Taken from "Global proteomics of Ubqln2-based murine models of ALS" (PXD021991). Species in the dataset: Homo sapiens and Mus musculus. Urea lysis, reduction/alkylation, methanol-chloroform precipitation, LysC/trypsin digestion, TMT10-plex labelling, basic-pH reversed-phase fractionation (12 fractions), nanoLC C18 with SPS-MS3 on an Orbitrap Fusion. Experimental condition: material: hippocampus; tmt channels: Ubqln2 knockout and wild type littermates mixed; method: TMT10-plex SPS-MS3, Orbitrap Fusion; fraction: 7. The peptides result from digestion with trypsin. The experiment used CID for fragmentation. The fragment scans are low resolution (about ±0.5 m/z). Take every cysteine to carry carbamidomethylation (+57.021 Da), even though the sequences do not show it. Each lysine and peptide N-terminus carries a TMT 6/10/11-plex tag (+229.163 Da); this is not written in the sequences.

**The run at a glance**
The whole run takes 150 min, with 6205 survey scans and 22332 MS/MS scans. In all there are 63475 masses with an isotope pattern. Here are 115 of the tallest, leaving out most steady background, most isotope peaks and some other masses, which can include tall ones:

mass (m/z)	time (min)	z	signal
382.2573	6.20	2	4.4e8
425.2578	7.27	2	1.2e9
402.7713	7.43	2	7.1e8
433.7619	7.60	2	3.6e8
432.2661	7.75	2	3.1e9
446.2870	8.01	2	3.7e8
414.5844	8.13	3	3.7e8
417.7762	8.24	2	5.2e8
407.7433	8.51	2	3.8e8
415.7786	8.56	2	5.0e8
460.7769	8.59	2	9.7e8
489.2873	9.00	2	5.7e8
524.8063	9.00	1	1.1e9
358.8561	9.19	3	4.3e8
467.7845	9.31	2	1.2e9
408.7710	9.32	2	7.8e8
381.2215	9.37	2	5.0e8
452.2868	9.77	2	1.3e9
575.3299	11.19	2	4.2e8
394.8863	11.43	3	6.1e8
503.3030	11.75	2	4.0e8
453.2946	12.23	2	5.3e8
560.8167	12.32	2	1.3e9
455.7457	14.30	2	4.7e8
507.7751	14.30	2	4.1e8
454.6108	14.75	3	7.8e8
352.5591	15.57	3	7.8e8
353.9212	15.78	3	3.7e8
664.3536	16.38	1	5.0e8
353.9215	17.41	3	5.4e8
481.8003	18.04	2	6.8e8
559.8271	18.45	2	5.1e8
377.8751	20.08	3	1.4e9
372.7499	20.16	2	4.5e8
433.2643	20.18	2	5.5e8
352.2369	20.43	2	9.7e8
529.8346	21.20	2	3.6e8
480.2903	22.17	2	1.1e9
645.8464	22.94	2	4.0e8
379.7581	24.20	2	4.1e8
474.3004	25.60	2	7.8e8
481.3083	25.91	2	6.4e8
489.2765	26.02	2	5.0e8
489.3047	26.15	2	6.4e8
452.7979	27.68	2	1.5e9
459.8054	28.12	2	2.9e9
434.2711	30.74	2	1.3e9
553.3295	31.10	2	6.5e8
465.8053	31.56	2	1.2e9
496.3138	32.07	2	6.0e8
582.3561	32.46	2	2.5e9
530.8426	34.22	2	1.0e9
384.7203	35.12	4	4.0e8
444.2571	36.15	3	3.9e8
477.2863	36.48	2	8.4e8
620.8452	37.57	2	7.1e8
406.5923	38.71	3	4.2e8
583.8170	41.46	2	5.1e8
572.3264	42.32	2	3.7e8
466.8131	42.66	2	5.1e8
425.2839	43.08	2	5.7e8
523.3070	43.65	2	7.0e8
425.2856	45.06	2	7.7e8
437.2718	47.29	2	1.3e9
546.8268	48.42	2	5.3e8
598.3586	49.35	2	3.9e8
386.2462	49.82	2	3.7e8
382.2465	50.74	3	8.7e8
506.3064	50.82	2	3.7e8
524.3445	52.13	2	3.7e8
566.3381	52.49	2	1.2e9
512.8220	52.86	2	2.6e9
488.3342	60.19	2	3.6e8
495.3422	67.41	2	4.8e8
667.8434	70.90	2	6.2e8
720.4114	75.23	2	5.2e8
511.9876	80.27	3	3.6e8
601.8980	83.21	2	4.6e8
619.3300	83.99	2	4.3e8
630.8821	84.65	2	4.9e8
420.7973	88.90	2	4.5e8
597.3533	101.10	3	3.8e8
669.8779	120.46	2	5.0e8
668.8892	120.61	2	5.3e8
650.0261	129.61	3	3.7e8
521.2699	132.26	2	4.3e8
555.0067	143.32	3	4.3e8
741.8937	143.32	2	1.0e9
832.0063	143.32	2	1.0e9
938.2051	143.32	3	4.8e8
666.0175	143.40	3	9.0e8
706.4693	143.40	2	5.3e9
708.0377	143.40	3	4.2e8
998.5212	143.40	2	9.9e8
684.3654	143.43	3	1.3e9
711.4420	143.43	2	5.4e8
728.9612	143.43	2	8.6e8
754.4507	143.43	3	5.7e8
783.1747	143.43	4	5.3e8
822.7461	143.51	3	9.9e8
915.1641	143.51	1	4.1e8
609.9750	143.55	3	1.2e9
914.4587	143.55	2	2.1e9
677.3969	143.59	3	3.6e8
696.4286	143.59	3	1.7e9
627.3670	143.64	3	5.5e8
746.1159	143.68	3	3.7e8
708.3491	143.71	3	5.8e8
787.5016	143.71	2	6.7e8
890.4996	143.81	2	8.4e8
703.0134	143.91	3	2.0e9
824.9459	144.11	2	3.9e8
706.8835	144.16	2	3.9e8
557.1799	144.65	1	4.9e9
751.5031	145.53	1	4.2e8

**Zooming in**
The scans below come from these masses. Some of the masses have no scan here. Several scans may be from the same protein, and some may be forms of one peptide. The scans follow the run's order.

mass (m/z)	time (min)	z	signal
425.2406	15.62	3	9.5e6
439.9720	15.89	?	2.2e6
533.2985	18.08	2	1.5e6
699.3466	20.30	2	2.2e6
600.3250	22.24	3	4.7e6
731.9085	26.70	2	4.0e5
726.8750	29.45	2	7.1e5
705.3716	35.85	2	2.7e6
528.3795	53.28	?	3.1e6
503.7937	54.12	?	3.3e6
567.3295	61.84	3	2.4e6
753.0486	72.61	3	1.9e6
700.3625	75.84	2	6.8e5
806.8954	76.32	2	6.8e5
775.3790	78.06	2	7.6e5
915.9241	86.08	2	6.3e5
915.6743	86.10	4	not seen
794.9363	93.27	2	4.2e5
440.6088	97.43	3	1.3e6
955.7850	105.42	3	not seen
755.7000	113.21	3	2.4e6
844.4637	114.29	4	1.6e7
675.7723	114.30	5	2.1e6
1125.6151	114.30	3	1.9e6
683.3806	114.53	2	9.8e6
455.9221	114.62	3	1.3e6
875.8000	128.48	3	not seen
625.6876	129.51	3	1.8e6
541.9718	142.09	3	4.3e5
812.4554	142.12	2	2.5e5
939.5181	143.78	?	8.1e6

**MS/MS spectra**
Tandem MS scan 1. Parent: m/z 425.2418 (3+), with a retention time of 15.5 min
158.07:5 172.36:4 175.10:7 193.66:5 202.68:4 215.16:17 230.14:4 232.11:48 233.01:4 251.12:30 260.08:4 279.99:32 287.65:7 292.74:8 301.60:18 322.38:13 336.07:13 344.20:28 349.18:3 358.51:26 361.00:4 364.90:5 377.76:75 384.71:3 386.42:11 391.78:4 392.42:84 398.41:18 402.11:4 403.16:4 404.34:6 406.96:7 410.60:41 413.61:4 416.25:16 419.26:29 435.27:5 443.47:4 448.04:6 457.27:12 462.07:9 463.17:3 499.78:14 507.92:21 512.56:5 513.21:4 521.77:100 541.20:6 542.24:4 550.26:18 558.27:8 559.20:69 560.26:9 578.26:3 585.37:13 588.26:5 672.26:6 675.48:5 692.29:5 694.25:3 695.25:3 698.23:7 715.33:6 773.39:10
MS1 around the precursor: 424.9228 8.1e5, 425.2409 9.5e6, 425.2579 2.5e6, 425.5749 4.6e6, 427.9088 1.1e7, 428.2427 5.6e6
ID: RDTIPTEGR
Probability correct: 99%
Source protein: Adenomatous polyposis coli protein (Apc, Q61315)
Ions assigned: 175.10 [y1+]; 232.11 [y2+]; 361.00 [y3+]; 462.07 [y4+]; 559.20 [y5+]; 279.99 [y5++]; 672.26 [y6+]; 773.39 [y7+]; 386.42 [b1+]; 251.12 [b2++]; 301.60 [b3++]; 715.33 [b4+]; 358.51 [b4++]; 457.27 [b6++]; 521.77 [b7++]; 550.26 [b8++]; 215.16 [y2-NH3+]; 344.20 [y3-NH3+]; 585.37 [b3-NH3+]; 419.26 [prec-H2O+++]; 463.17 [y4+ isotope]; 560.26 [y5+ isotope]

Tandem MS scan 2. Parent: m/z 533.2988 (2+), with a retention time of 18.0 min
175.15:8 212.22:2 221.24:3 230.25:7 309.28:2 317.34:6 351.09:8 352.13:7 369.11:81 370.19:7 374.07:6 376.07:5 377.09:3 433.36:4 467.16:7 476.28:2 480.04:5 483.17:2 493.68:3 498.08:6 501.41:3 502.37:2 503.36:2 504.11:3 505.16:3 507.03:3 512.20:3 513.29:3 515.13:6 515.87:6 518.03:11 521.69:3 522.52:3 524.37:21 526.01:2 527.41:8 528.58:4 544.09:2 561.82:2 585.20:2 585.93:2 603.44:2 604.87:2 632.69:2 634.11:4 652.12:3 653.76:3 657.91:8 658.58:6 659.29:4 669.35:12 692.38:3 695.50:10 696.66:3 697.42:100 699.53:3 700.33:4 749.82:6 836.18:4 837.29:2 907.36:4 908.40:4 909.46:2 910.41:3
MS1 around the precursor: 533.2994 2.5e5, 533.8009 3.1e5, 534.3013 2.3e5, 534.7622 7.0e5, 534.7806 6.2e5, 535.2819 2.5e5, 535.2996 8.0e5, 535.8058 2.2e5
ID: SGPPEPPR
Probability correct: 70%
Close rivals: SPPADPPR 15%
The evidence is split between these peptides.
Source protein: WAS/WASL-interacting protein family member 1 (Wipf1, Q8K1I7), if the peptide is right
Ions assigned (first sequence): 175.15 [y1+]; 369.11 [y3+]; 692.38 [y6+]; 317.34 [b1+]; 697.42 [b5+]; 351.09 [y3-H2O+]; 669.35 [a5+]; 524.37 [prec-H2O++]; 370.19 [y3+ isotope]

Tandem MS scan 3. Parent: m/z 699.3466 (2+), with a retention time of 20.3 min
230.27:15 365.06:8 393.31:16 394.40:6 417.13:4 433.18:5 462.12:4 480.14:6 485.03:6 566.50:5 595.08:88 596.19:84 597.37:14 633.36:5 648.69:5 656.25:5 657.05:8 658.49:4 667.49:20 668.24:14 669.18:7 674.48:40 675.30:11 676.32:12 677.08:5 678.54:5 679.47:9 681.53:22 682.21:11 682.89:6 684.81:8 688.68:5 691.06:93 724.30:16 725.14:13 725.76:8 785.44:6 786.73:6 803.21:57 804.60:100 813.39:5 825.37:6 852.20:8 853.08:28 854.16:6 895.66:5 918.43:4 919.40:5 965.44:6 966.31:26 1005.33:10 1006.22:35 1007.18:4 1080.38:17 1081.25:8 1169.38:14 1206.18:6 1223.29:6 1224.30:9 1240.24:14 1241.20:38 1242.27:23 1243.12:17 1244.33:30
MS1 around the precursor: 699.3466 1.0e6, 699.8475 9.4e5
ID: YSDEQLNSGR
Probability correct: 99%
Source protein: Adenomatous polyposis coli protein (Apc, Q61315)
Ions assigned: 433.18 [y4+]; 674.48 [y6+]; 803.21 [y7+]; 918.43 [y8+]; 1005.33 [y9+]; 393.31 [b1+]; 480.14 [b2+]; 595.08 [b3+]; 724.30 [b4+]; 852.20 [b5+]; 965.44 [b6+]; 656.25 [y6-H2O+]; 785.44 [y7-H2O+]; 462.12 [b2-H2O+]; 365.06 [a1+]; 675.30 [y6+ isotope]

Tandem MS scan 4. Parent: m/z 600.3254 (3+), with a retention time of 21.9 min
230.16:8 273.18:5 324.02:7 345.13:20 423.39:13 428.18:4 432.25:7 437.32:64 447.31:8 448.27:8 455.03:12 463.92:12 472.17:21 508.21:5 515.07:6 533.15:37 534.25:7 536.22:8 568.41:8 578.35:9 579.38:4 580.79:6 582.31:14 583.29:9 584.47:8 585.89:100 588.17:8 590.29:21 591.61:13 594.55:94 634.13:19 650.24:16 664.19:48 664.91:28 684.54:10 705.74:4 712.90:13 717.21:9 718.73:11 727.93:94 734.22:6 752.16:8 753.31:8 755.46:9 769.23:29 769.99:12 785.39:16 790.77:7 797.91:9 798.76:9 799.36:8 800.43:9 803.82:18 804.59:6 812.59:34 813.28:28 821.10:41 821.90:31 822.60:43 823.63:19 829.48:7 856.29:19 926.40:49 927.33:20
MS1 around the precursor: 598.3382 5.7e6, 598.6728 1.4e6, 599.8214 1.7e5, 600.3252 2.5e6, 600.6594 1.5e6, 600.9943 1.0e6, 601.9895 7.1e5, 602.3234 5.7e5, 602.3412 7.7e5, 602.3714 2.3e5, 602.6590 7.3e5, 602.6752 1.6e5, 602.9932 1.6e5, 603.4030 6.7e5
ID: DSTPSRPTQQPLSR
Probability correct: 99%
Source protein: Adenomatous polyposis coli protein (Apc, Q61315)
Ions assigned: 472.17 [y4+]; 829.48 [y7+]; 926.40 [y8+]; 463.92 [y8++]; 684.54 [y12++]; 727.93 [y13++]; 345.13 [b1+]; 432.25 [b2+]; 533.15 [b3+]; 717.21 [b5+]; 437.32 [b6++]; 536.22 [b8++]; 664.19 [b10++]; 712.90 [b11++]; 769.23 [b12++]; 812.59 [b13++]; 803.82 [b13-H2O++]; 594.55 [prec-H2O+++]; 534.25 [b3+ isotope]; 927.33 [y8+ isotope]

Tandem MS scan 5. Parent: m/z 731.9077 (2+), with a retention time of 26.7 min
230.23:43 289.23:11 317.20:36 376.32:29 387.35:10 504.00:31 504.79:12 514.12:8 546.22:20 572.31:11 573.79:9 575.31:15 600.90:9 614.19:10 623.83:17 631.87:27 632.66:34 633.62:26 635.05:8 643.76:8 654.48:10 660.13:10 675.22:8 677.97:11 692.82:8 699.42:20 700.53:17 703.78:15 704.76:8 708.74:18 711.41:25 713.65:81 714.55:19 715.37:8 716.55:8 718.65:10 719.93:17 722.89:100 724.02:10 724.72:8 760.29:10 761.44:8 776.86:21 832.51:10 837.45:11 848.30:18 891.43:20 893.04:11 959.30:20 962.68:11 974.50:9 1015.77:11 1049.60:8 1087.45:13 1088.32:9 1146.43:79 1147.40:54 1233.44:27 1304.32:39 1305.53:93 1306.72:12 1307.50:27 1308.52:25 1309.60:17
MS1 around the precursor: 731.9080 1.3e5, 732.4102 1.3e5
ID: SPSAMQQQK
Probability correct: 99%
Source protein: TBC1 domain family member 4 (Tbc1d4, Q8BYJ6)
Ions assigned: 376.32 [y1+]; 504.00 [y2+]; 632.66 [y3+]; 760.29 [y4+]; 891.43 [y5+]; 962.68 [y6+]; 1049.60 [y7+]; 1146.43 [y8+]; 573.79 [y8++]; 317.20 [b1+]; 572.31 [b4+]; 959.30 [b7+]; 1087.45 [b8+]; 289.23 [a1+]; 722.89 [prec-H2O++]; 1088.32 [b8+ isotope]; 1147.40 [y8+ isotope]

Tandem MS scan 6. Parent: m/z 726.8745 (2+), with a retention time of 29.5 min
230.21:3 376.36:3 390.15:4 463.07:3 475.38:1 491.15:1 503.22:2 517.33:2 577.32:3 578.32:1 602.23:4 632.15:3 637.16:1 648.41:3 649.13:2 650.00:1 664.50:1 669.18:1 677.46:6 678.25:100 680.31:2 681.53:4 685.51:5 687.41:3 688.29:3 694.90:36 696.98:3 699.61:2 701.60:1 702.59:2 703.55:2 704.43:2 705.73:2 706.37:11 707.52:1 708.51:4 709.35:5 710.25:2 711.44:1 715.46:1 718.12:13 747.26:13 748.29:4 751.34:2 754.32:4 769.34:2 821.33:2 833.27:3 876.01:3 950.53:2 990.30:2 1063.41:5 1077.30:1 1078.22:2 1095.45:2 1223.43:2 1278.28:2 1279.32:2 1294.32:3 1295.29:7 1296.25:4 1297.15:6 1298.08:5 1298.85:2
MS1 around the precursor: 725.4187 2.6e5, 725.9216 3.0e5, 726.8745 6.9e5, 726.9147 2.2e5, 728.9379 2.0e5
ID: CLEDENSK
Probability correct: 99%
Source protein: Desmoplakin (Dsp, E9Q557)
Ions assigned: 376.36 [y1+]; 577.32 [y3+]; 706.37 [y4+]; 821.33 [y5+]; 1063.41 [y7+]; 390.15 [b1+]; 632.15 [b3+]; 747.26 [b4+]; 688.29 [y4-H2O+]; 718.12 [prec-H2O++]; 578.32 [y3+ isotope]; 707.52 [y4+ isotope]; 748.29 [b4+ isotope]

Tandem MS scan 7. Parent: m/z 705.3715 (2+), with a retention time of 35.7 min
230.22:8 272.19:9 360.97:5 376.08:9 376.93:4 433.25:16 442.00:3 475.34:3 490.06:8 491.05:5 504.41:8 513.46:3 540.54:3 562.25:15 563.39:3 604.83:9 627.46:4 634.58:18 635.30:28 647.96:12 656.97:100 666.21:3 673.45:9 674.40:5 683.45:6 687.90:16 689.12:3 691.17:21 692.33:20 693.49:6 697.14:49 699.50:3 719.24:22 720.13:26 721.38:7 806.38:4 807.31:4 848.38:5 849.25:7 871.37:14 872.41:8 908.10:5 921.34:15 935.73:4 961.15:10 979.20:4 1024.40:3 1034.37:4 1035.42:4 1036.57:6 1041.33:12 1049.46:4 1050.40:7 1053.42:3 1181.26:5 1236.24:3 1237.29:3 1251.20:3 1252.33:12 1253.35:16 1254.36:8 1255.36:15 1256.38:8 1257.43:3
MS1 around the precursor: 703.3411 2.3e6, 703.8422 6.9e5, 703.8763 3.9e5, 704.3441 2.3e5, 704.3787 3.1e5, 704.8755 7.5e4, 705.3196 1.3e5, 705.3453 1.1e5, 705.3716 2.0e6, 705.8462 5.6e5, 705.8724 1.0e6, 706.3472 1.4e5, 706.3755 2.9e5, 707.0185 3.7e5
ID: MENDESVK
Probability correct: 99%
Source protein: Myelin expression factor 2 (Myef2, Q8C854)
Ions assigned: 376.08 [y1+]; 475.34 [y2+]; 562.25 [y3+]; 691.17 [y4+]; 806.38 [y5+]; 1049.46 [y7+]; 360.97 [b1+]; 490.06 [b2+]; 719.24 [b4+]; 848.38 [b5+]; 1034.37 [b7+]; 697.14 [prec-NH3++]; 563.39 [y3+ isotope]

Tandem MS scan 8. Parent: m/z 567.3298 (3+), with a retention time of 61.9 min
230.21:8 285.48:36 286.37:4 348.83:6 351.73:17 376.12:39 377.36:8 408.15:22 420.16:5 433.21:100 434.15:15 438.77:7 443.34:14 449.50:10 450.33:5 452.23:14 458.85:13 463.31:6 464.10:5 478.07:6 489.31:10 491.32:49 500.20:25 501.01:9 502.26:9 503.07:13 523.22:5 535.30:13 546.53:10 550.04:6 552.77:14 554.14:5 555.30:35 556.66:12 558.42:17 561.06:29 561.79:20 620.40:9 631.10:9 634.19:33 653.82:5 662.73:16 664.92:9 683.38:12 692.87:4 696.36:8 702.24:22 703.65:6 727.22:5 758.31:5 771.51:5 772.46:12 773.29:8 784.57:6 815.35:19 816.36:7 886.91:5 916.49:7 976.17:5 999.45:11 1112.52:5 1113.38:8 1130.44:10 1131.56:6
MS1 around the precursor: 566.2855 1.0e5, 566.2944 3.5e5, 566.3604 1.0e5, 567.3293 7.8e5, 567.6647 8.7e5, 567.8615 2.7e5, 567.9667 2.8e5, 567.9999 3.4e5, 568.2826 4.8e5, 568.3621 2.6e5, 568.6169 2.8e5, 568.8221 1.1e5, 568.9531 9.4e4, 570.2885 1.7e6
ID: SANEAITTLHGK
Probability correct: 99%
Source protein: RNA-binding protein 45 (Rbm45, Q8BHN5)
Ions assigned: 376.12 [y1+]; 433.21 [y2+]; 285.48 [y3++]; 683.38 [y4+]; 443.34 [y6++]; 535.30 [y8++]; 502.26 [b3+]; 631.10 [b4+]; 702.24 [b5+]; 815.35 [b6+]; 408.15 [b6++]; 916.49 [b7+]; 458.85 [b7++]; 1130.44 [b9+]; 634.19 [b10++]; 662.73 [b11++]; 999.45 [b8-H2O+]; 1112.52 [b9-H2O+]; 653.82 [b11-H2O++]; 500.20 [y7++ or b8-H2O++]; 434.15 [y2+ isotope]; 816.36 [b6+ isotope]; 1131.56 [b9+ isotope]

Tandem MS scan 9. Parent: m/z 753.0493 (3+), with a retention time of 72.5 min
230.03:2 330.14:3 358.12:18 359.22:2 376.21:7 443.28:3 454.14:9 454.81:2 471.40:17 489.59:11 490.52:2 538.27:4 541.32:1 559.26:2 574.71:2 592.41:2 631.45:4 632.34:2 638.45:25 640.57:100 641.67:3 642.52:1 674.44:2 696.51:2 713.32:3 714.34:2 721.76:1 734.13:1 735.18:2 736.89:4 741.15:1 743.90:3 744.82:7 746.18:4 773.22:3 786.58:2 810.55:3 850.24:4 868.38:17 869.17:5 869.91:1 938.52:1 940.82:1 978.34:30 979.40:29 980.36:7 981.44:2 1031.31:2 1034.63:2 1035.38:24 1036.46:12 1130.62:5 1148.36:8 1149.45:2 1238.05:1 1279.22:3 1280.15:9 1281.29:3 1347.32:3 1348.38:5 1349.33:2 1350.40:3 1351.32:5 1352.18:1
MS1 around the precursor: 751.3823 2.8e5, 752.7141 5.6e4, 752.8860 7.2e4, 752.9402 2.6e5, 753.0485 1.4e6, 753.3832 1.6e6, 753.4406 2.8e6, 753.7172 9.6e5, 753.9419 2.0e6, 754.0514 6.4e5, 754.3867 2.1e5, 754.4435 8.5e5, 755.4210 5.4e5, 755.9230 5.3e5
ID: VETPGPPAPPPDSGPPASSDR
Probability correct: 90%
Source protein: Src homology 2 domain containing F (Shf, A2AQ87)
Ions assigned: 640.57 [y13++]; 773.22 [y16++]; 850.24 [y18++]; 559.26 [b3+]; 713.32 [b5+]; 810.55 [b6+]; 454.14 [b7++]; 978.34 [b8+]; 631.45 [y13-H2O++]; 638.45 [b4-H2O+]

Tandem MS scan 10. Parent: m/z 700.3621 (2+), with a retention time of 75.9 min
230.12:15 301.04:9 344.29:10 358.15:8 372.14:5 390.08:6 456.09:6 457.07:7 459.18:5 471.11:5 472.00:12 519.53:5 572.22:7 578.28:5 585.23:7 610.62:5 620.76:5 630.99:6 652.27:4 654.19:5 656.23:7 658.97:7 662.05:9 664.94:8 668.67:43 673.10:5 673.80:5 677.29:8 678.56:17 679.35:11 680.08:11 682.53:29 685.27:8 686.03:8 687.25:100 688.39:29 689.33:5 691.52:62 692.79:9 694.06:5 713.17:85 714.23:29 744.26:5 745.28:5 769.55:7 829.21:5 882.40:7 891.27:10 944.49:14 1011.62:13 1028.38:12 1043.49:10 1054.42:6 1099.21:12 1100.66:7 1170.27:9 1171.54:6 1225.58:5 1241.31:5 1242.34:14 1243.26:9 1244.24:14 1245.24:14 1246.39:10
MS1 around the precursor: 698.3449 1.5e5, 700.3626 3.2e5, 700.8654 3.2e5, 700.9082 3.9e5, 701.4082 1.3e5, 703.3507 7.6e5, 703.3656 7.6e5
ID: AASLDGFYNGR
Probability correct: 99%
Source protein: Seizure protein 6 (Sez6, Q7TSK2)
Ions assigned: 656.23 [y5+]; 713.17 [y6+]; 471.11 [y8++]; 1028.38 [y9+]; 301.04 [b1+]; 372.14 [b2+]; 459.18 [b3+]; 572.22 [b4+]; 687.25 [b5+]; 744.26 [b6+]; 891.27 [b7+]; 1054.42 [b8+]; 1225.58 [b10+]; 691.52 [prec-H2O++]; 688.39 [b5+ isotope]; 714.23 [y6+ isotope]

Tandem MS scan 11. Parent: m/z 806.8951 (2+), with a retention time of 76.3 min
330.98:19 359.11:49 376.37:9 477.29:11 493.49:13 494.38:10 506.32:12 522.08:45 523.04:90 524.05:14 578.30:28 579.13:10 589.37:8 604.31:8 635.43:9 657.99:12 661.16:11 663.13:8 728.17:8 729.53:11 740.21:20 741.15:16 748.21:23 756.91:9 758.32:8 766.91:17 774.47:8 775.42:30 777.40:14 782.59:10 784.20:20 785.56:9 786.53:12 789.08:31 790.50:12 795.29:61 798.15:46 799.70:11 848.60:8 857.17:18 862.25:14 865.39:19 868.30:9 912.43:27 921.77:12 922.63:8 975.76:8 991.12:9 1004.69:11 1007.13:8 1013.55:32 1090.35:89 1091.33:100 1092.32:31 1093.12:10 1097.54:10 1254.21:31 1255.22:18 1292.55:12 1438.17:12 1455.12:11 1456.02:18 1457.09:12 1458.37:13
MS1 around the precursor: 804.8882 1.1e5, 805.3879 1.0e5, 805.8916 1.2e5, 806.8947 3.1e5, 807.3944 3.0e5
ID: EYPENLDNSFR
Probability correct: 98%
Source protein: Contactin-associated protein like 5-1 (Cntnap5a, Q0V8T9)
Ions assigned: 523.04 [y4+]; 865.39 [y7+]; 1091.33 [y9+]; 359.11 [b1+]; 522.08 [b2+]; 748.21 [b4+]; 862.25 [b5+]; 1090.35 [b7+]; 330.98 [a1+]; 798.15 [prec-H2O++]; 524.05 [y4+ isotope]; 1092.32 [y9+ isotope]

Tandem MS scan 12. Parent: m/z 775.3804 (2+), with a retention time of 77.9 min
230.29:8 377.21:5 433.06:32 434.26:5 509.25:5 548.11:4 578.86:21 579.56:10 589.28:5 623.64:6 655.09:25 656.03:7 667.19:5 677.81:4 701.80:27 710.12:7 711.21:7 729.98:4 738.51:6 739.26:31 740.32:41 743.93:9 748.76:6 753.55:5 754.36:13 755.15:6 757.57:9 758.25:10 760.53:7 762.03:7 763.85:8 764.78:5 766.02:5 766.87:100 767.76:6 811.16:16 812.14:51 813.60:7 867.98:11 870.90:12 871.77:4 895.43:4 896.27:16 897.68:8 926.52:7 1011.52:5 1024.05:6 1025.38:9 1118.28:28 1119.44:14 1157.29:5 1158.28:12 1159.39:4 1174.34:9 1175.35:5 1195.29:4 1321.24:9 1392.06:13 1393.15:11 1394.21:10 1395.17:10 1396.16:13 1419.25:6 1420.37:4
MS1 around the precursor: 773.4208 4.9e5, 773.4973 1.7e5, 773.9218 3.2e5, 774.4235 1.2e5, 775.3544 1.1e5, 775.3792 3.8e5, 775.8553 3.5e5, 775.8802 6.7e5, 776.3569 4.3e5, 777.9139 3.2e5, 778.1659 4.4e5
ID: YGSSDWVTSYR
Probability correct: 85%
Source protein: Contactin-associated protein like 5-1 (Cntnap5a, Q0V8T9) (or a close relative)
Ions assigned: 811.16 [y6+]; 926.52 [y7+]; 579.56 [y10++]; 739.26 [b5+]

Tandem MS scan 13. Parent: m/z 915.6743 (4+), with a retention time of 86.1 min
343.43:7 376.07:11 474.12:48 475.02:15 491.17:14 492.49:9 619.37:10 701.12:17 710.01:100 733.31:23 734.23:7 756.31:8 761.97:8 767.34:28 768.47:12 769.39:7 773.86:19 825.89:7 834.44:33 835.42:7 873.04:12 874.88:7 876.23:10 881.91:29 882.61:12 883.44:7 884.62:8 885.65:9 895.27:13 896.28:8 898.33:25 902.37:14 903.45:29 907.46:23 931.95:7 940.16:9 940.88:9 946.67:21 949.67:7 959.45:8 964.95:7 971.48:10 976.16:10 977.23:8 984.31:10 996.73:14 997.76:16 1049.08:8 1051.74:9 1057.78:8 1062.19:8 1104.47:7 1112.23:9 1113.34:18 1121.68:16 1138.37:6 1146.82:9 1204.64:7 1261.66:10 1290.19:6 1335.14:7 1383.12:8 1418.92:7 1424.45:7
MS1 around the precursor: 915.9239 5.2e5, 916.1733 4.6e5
ID: IMPPVQENDNGNETESEQPEESNENQDK
Probability correct: 99%
Source protein: Adenomatous polyposis coli protein (Apc, Q61315)
Ions assigned: 376.07 [y1+]; 491.17 [y2+]; 619.37 [y3+]; 733.31 [y4+]; 710.01 [y10++]; 773.86 [y11++]; 881.91 [y13++]; 946.67 [y14++]; 996.73 [y15++]; 1146.82 [y18++]; 1261.66 [y20++]; 1383.12 [y22++]; 474.12 [b2+]; 767.34 [b5+]; 895.27 [b6+]; 1424.45 [b11+]; 834.44 [b13++]; 1121.68 [b18++]; 1290.19 [b21-H2O++]; 475.02 [b2+ isotope]; 734.23 [y4+ isotope]; 768.47 [b5+ isotope]; 896.28 [b6+ isotope]

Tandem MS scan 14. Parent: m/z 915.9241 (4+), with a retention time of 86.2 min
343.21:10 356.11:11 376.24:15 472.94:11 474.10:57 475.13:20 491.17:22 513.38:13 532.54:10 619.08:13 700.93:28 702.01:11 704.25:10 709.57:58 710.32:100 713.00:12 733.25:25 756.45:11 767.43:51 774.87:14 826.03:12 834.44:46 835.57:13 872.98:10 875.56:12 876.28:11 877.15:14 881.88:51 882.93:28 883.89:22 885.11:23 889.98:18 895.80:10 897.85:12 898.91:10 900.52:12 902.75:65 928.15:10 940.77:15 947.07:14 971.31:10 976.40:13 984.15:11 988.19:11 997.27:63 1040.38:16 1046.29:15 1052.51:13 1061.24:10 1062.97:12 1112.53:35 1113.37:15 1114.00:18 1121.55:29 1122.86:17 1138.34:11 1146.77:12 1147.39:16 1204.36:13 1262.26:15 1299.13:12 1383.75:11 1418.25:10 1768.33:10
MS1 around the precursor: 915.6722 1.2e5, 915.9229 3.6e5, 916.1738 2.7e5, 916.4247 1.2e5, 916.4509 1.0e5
ID: IMPPVQENDNGNETESEQPEESNENQDK as its M+1 isotope
Probability correct: 99%
Source protein: Adenomatous polyposis coli protein (Apc, Q61315)
Ions assigned: 376.24 [y1+]; 491.17 [y2+]; 619.08 [y3+]; 733.25 [y4+]; 976.40 [y6+]; 710.32 [y10++]; 881.88 [y13++]; 997.27 [y15++]; 1061.24 [y16++]; 1147.39 [y18++]; 1204.36 [y19++]; 343.21 [b1+]; 474.10 [b2+]; 767.43 [b5+]; 834.44 [b13++]; 885.11 [b14++]; 1299.13 [b21++]; 1046.29 [y7-NH3+]; 1052.51 [y16-H2O++]; 1112.53 [b18-H2O++]; 1121.55 [b18++ or b8-NH3+]; 475.13 [b2+ isotope]

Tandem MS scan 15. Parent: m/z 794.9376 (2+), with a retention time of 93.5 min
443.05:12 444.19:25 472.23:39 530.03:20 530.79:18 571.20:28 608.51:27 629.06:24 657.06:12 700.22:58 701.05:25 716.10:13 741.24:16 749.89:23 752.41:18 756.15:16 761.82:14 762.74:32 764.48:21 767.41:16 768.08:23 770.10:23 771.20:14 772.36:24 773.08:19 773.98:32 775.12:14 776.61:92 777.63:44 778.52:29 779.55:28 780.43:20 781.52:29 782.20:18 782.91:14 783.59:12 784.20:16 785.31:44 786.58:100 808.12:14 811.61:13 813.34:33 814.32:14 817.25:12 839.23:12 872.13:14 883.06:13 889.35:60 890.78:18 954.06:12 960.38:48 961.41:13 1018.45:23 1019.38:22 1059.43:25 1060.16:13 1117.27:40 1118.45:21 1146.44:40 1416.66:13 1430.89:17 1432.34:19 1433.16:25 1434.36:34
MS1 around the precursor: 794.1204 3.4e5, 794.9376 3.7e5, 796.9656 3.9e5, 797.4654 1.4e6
ID: NQVELFVSPGNR
Probability correct: 99%
Source protein: Receptor-type tyrosine-protein phosphatase R (Ptprr, Q62132)
Ions assigned: 443.05 [y4+]; 530.03 [y5+]; 629.06 [y6+]; 889.35 [y8+]; 1018.45 [y9+]; 1117.27 [y10+]; 472.23 [b2+]; 571.20 [b3+]; 700.22 [b4+]; 813.34 [b5+]; 960.38 [b6+]; 1059.43 [b7+]; 1146.44 [b8+]; 444.19 [a2+]; 701.05 [b4+ isotope]; 814.32 [b5+ isotope]; 961.41 [b6+ isotope]; 1118.45 [y10+ isotope]

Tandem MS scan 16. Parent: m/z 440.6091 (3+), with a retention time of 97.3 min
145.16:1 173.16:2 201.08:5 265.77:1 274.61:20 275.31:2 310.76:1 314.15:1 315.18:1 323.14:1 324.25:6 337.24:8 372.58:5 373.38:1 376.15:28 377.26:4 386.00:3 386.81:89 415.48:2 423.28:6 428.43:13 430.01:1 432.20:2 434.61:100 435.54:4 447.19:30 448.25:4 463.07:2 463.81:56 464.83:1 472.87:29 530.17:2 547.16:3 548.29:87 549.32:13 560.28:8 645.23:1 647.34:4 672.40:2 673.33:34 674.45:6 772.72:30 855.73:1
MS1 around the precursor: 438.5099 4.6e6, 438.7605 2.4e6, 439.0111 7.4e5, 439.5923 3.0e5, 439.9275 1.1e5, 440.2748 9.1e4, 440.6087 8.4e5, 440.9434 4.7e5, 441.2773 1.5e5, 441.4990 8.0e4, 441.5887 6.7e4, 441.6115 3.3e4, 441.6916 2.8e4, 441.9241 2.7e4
ID: IGCIVTAK
Probability correct: 99%
Source protein: Aminoacyl tRNA synthase complex-interacting multifunctional protein 1 (Aimp1, P31230)
Ions assigned: 376.15 [y1+]; 447.19 [y2+]; 548.29 [y3+]; 274.61 [y3++]; 647.34 [y4+]; 324.25 [y4++]; 560.28 [b3+]; 673.33 [b4+]; 337.24 [b4++]; 386.81 [b5++]; 472.87 [b7++]; 428.43 [b6-H2O++]; 463.81 [b7-H2O++]; 434.61 [prec-H2O+++]; 377.26 [y1+ isotope]; 448.25 [y2+ isotope]; 549.32 [y3+ isotope]; 674.45 [b4+ isotope]

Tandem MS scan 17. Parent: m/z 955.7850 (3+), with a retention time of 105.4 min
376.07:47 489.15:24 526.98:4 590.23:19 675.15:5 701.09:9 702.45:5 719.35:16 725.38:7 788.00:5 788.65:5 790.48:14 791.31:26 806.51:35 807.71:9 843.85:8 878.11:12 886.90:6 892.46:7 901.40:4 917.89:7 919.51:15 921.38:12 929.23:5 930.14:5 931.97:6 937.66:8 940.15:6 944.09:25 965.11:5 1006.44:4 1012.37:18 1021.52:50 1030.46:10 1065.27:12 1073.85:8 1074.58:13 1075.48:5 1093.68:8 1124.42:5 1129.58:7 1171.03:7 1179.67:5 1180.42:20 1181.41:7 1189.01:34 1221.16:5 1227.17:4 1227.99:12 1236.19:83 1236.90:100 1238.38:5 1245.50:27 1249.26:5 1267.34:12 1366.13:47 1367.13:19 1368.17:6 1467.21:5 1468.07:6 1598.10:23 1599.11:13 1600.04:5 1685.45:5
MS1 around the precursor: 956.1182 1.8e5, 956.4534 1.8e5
ID: SESQCDEDSVTMSSSSLSETLK
Probability correct: 99%
Source protein: Hamartin (Tsc1, Q9EP53)
Ions assigned: 376.07 [y1+]; 489.15 [y2+]; 590.23 [y3+]; 719.35 [y4+]; 806.51 [y5+]; 919.51 [y6+]; 1006.44 [y7+]; 1065.27 [b7+]; 1267.34 [b9+]; 1366.13 [b10+]; 1685.45 [b13+]; 886.90 [b14++]; 930.14 [b15++]; 1030.46 [b17++]; 1073.85 [b18++]; 1189.01 [b20++]; 1245.50 [b21++]; 1249.26 [b9-H2O+]; 725.38 [b11-H2O++]; 921.38 [b15-H2O++]; 1021.52 [b17-H2O++]; 1236.19 [b21-H2O++]; 878.11 [b14-H2O++ or b14-NH3++]; 1180.42 [y9+ or b8+]; 807.71 [y5+ isotope]; 1367.13 [b10+ isotope]

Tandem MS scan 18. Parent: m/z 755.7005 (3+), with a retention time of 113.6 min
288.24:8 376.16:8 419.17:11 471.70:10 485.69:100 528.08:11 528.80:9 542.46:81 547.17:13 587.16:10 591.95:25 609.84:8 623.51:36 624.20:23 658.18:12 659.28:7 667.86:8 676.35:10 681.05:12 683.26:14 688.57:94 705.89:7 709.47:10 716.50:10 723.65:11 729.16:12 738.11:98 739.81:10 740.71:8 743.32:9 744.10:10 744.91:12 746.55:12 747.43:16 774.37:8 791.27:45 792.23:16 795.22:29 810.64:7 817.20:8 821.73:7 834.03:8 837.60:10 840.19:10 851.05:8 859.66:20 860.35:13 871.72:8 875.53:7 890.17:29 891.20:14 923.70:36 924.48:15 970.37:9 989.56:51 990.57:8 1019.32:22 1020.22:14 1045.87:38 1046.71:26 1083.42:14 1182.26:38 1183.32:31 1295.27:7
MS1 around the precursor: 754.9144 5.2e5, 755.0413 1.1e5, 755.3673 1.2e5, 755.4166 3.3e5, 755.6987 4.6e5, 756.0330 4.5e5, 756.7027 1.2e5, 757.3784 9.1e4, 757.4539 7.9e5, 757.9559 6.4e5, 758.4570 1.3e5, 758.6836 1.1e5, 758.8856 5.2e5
ID: GHCVTGEIYEVDEQMLR
Probability correct: 99%
Source protein: Gamma-glutamylaminecyclotransferase (Ggact, Q923B0)
Ions assigned: 288.24 [y2+]; 419.17 [y3+]; 547.17 [y4+]; 676.35 [y5+]; 791.27 [y6+]; 890.17 [y7+]; 1019.32 [y8+]; 1182.26 [y9+]; 591.95 [y9++]; 683.26 [b4+]; 970.37 [b7+]; 485.69 [b7++]; 1083.42 [b8+]; 542.46 [b8++]; 623.51 [b9++]; 688.57 [b10++]; 738.11 [b11++]; 795.22 [b12++]; 859.66 [b13++]; 923.70 [b14++]; 989.56 [b15++]; 1045.87 [b16++]; 658.18 [y5-H2O+]; 792.23 [y6+ isotope]; 891.20 [y7+ isotope]; 1020.22 [y8+ isotope]; 1183.32 [y9+ isotope]

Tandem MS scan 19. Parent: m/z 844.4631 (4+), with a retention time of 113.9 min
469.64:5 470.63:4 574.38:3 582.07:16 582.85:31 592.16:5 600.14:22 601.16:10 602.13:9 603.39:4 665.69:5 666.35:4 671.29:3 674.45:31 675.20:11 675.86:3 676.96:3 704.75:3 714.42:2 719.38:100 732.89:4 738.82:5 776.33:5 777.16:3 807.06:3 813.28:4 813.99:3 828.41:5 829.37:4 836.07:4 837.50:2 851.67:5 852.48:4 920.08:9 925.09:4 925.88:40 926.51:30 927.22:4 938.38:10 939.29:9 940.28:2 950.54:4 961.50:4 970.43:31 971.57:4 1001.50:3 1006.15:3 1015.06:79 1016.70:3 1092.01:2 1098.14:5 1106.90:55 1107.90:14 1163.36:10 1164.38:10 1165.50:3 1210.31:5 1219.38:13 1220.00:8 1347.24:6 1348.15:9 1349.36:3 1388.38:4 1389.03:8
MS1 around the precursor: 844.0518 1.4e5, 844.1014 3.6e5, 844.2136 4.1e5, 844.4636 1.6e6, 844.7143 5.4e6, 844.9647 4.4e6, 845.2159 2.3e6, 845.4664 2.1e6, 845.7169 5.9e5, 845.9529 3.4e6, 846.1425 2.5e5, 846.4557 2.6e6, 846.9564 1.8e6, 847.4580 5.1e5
ID: DVSAPPPVSKPPAPTQPSPQPQIPCPAR
Probability correct: 90%
Source protein: Pyruvate dehydrogenase protein X component, mitochondrial (Pdhx, Q8BKZ9)
Ions assigned: 600.14 [y5+]; 938.38 [y8+]; 1163.36 [y10+]; 674.45 [y12++]; 837.50 [y15++]; 970.43 [y18++]; 719.38 [b10++]; 950.54 [b15++]; 1015.06 [b16++]; 1106.90 [b18++]; 1219.38 [b20++]; 582.07 [y5-H2O+ or y10++]; 601.16 [y5+ isotope]

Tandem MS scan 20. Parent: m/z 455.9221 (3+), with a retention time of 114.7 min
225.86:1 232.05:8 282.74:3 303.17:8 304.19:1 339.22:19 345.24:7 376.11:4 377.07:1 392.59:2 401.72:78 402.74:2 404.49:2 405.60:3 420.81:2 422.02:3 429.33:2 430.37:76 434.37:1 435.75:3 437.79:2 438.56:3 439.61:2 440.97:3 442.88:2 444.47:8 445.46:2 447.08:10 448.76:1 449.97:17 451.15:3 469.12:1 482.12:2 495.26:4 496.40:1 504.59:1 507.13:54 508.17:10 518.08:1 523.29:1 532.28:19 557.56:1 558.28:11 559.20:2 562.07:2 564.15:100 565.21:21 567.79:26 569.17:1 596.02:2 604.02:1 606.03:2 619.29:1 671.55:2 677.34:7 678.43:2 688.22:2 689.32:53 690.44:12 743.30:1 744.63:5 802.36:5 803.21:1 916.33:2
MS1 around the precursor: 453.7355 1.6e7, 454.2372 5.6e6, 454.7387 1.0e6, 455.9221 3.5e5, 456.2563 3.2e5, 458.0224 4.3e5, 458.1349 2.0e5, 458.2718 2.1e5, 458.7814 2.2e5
ID: LGSAMIGGFAGR
Probability correct: 99%
Source protein: Myelin expression factor 2 (Myef2, Q8C854)
Ions assigned: 232.05 [y2+]; 303.17 [y3+]; 507.13 [y5+]; 564.15 [y6+]; 282.74 [y6++]; 677.34 [y7+]; 339.22 [y7++]; 558.28 [b4+]; 689.32 [b5+]; 802.36 [b6+]; 401.72 [b6++]; 430.37 [b7++]; 916.33 [b8+]; 532.28 [b9++]; 567.79 [b10++]; 508.17 [y5+ isotope]; 559.20 [b4+ isotope]; 565.21 [y6+ isotope]; 678.43 [y7+ isotope]; 690.44 [b5+ isotope]; 803.21 [b6+ isotope]

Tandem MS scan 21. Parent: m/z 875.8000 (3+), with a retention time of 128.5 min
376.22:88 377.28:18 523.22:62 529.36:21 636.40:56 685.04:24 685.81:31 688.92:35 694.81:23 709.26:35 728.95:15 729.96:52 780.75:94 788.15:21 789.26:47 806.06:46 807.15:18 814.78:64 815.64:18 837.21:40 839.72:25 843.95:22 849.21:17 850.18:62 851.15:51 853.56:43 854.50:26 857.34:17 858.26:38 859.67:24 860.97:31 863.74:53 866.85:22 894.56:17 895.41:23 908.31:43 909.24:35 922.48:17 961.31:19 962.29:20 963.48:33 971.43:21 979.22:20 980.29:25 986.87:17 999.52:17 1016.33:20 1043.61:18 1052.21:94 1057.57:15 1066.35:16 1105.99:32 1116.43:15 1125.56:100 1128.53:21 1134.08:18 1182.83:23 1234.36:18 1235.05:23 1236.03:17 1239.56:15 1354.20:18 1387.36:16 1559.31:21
ID: TVQTAAANAASTAATSAAQN[Deamidated]AFK
Probability correct: 85%
Close rivals: TVQTAAANAASTAATSAAQ[Deamidated]NAFK 10%
These differ only in where the modification sits.
Source protein: Secretory carrier-associated membrane protein 1 (Scamp1, Q8K021)
Ions assigned (first sequence): 376.22 [y1+]; 523.22 [y2+]; 709.26 [y4+]; 837.21 [y5+]; 908.31 [y6+]; 979.22 [y7+]; 1066.35 [y8+]; 1057.57 [b9+]; 529.36 [b9++]; 1128.53 [b10+]; 694.81 [b13++]; 729.96 [b14++]; 780.75 [b15++]; 859.67 [b17++]; 895.41 [b18++]; 1016.33 [b20++]; 1052.21 [b21++]; 1125.56 [b22++]; 961.31 [y7-H2O+]; 962.29 [y7-NH3+]; 814.78 [b16-H2O++]; 1116.43 [b22-H2O++]; 377.28 [y1+ isotope]

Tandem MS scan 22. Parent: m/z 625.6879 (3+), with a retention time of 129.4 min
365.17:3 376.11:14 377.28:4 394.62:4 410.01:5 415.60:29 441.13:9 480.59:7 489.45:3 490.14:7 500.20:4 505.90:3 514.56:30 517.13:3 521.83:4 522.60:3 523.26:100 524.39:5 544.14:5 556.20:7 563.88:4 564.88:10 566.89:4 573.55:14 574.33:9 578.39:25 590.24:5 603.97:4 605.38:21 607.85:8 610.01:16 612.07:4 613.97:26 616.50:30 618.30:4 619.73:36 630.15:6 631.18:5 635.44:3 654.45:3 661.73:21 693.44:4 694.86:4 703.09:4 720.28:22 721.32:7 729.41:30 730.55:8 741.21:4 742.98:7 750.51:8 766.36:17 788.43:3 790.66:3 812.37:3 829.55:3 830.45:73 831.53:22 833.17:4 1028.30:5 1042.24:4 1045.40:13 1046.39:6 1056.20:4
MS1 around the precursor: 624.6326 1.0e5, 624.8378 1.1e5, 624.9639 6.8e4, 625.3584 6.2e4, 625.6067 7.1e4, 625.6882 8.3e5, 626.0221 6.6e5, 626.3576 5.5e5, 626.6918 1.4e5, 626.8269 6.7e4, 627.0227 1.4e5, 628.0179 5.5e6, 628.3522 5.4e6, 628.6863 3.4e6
ID: ISSIVTPDLDDNK
Probability correct: 99%
Source protein: Adenomatous polyposis coli protein (Apc, Q61315)
Ions assigned: 376.11 [y1+]; 605.38 [y3+]; 720.28 [y4+]; 1045.40 [y7+]; 523.26 [y7++]; 573.55 [y8++]; 729.41 [b5+]; 830.45 [b6+]; 415.60 [b6++]; 578.39 [b9++]; 564.88 [y8-H2O++]; 619.73 [prec-H2O+++]; 377.28 [y1+ isotope]; 721.32 [y4+ isotope]; 730.55 [b5+ isotope]; 831.53 [b6+ isotope]; 1046.39 [y7+ isotope]

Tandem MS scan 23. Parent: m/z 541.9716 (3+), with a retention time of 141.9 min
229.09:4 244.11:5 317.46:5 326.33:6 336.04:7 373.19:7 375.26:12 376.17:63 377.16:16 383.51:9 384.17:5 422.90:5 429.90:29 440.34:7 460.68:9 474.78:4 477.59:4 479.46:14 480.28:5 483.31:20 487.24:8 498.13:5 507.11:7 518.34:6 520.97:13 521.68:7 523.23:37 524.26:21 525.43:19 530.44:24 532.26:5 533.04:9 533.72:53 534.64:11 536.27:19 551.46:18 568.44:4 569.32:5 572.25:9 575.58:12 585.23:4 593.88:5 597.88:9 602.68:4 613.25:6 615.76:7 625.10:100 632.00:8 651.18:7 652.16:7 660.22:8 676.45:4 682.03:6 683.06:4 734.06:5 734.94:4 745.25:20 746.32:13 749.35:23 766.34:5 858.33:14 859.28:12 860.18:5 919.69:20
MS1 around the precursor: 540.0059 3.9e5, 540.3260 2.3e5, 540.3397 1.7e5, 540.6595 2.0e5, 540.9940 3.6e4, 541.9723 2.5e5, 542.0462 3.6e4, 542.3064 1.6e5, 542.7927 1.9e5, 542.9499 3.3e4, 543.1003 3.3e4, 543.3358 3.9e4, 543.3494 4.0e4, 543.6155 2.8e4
ID: SAEDLLDQFK
Probability correct: 99%
Source protein: Cytoplasmic dynein 2 heavy chain 1 (Dync2h1, Q45VK7)
Ions assigned: 376.17 [y1+]; 523.23 [y2+]; 651.18 [y3+]; 766.34 [y4+]; 440.34 [y5++]; 745.25 [b5+]; 373.19 [b5++]; 858.33 [b6+]; 429.90 [b6++]; 487.24 [b7++]; 551.46 [b8++]; 625.10 [b9++]; 749.35 [y4-NH3+]; 377.16 [y1+ isotope]

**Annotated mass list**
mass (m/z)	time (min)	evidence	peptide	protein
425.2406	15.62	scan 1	RDTIPTEGR	Apc
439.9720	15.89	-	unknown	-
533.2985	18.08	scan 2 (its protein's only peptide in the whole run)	SGPPEPPR (uncertain)	Wipf1, if the peptide is right (rests on one peptide)
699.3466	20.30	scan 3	YSDEQLNSGR	Apc
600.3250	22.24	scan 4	DSTPSRPTQQPLSR	Apc
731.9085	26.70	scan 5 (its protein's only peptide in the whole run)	SPSAMQQQK	Tbc1d4 (rests on one peptide)
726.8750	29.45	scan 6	CLEDENSK	Dsp
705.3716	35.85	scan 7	MENDESVK	Myef2
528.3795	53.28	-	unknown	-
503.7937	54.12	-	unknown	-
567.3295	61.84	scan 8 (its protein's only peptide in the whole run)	SANEAITTLHGK	Rbm45 (rests on one peptide)
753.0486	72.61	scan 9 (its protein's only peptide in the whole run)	VETPGPPAPPPDSGPPASSDR	Shf (rests on one peptide)
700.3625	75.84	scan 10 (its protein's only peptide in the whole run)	AASLDGFYNGR	Sez6 (rests on one peptide)
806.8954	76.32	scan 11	EYPENLDNSFR	Cntnap5a
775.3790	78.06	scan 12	YGSSDWVTSYR	Cntnap5a (or a close relative)
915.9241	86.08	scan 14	IMPPVQENDNGNETESEQPEESNENQDK as its M+1 isotope	Apc
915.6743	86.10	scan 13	IMPPVQENDNGNETESEQPEESNENQDK	Apc
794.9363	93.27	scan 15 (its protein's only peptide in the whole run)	NQVELFVSPGNR	Ptprr (rests on one peptide)
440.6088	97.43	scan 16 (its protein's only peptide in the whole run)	IGCIVTAK	Aimp1 (rests on one peptide)
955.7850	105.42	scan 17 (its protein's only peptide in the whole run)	SESQCDEDSVTMSSSSLSETLK	Tsc1 (rests on one peptide)
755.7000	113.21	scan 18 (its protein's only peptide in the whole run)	GHCVTGEIYEVDEQMLR	Ggact (rests on one peptide)
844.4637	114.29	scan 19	DVSAPPPVSKPPAPTQPSPQPQIPCPAR	Pdhx
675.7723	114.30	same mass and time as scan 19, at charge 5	DVSAPPPVSKPPAPTQPSPQPQIPCPAR	Pdhx
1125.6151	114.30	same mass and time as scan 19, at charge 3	DVSAPPPVSKPPAPTQPSPQPQIPCPAR	Pdhx
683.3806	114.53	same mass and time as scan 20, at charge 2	LGSAMIGGFAGR	Myef2
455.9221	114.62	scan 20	LGSAMIGGFAGR	Myef2
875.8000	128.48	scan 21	TVQTAAANAASTAATSAAQN[Deamidated]AFK (site uncertain)	Scamp1
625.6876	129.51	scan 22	ISSIVTPDLDDNK	Apc
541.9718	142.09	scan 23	SAEDLLDQFK	Dync2h1
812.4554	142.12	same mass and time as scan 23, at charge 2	SAEDLLDQFK	Dync2h1
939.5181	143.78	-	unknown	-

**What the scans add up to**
- Scans 1, 3, 4, 13, 14 and 22: 5 peptides of Adenomatous polyposis coli protein (Apc, Q61315). These scans cover residues 1029-1038, 1523-1550, 1685-1693, 1703-1715 and 2306-2319 of its 2845 residues.
- Scans 7 and 20: 2 peptides of Myelin expression factor 2 (Myef2, Q8C854). These scans cover residues 45-52 and 426-437 of its 591 residues.
- Scans 11 and 12: 2 peptides of Contactin-associated protein like 5-1 (Cntnap5a, Q0V8T9). These scans cover residues 97-107 and 1276-1286 of its 1304 residues. 1 of the peptides could also come from a close relative.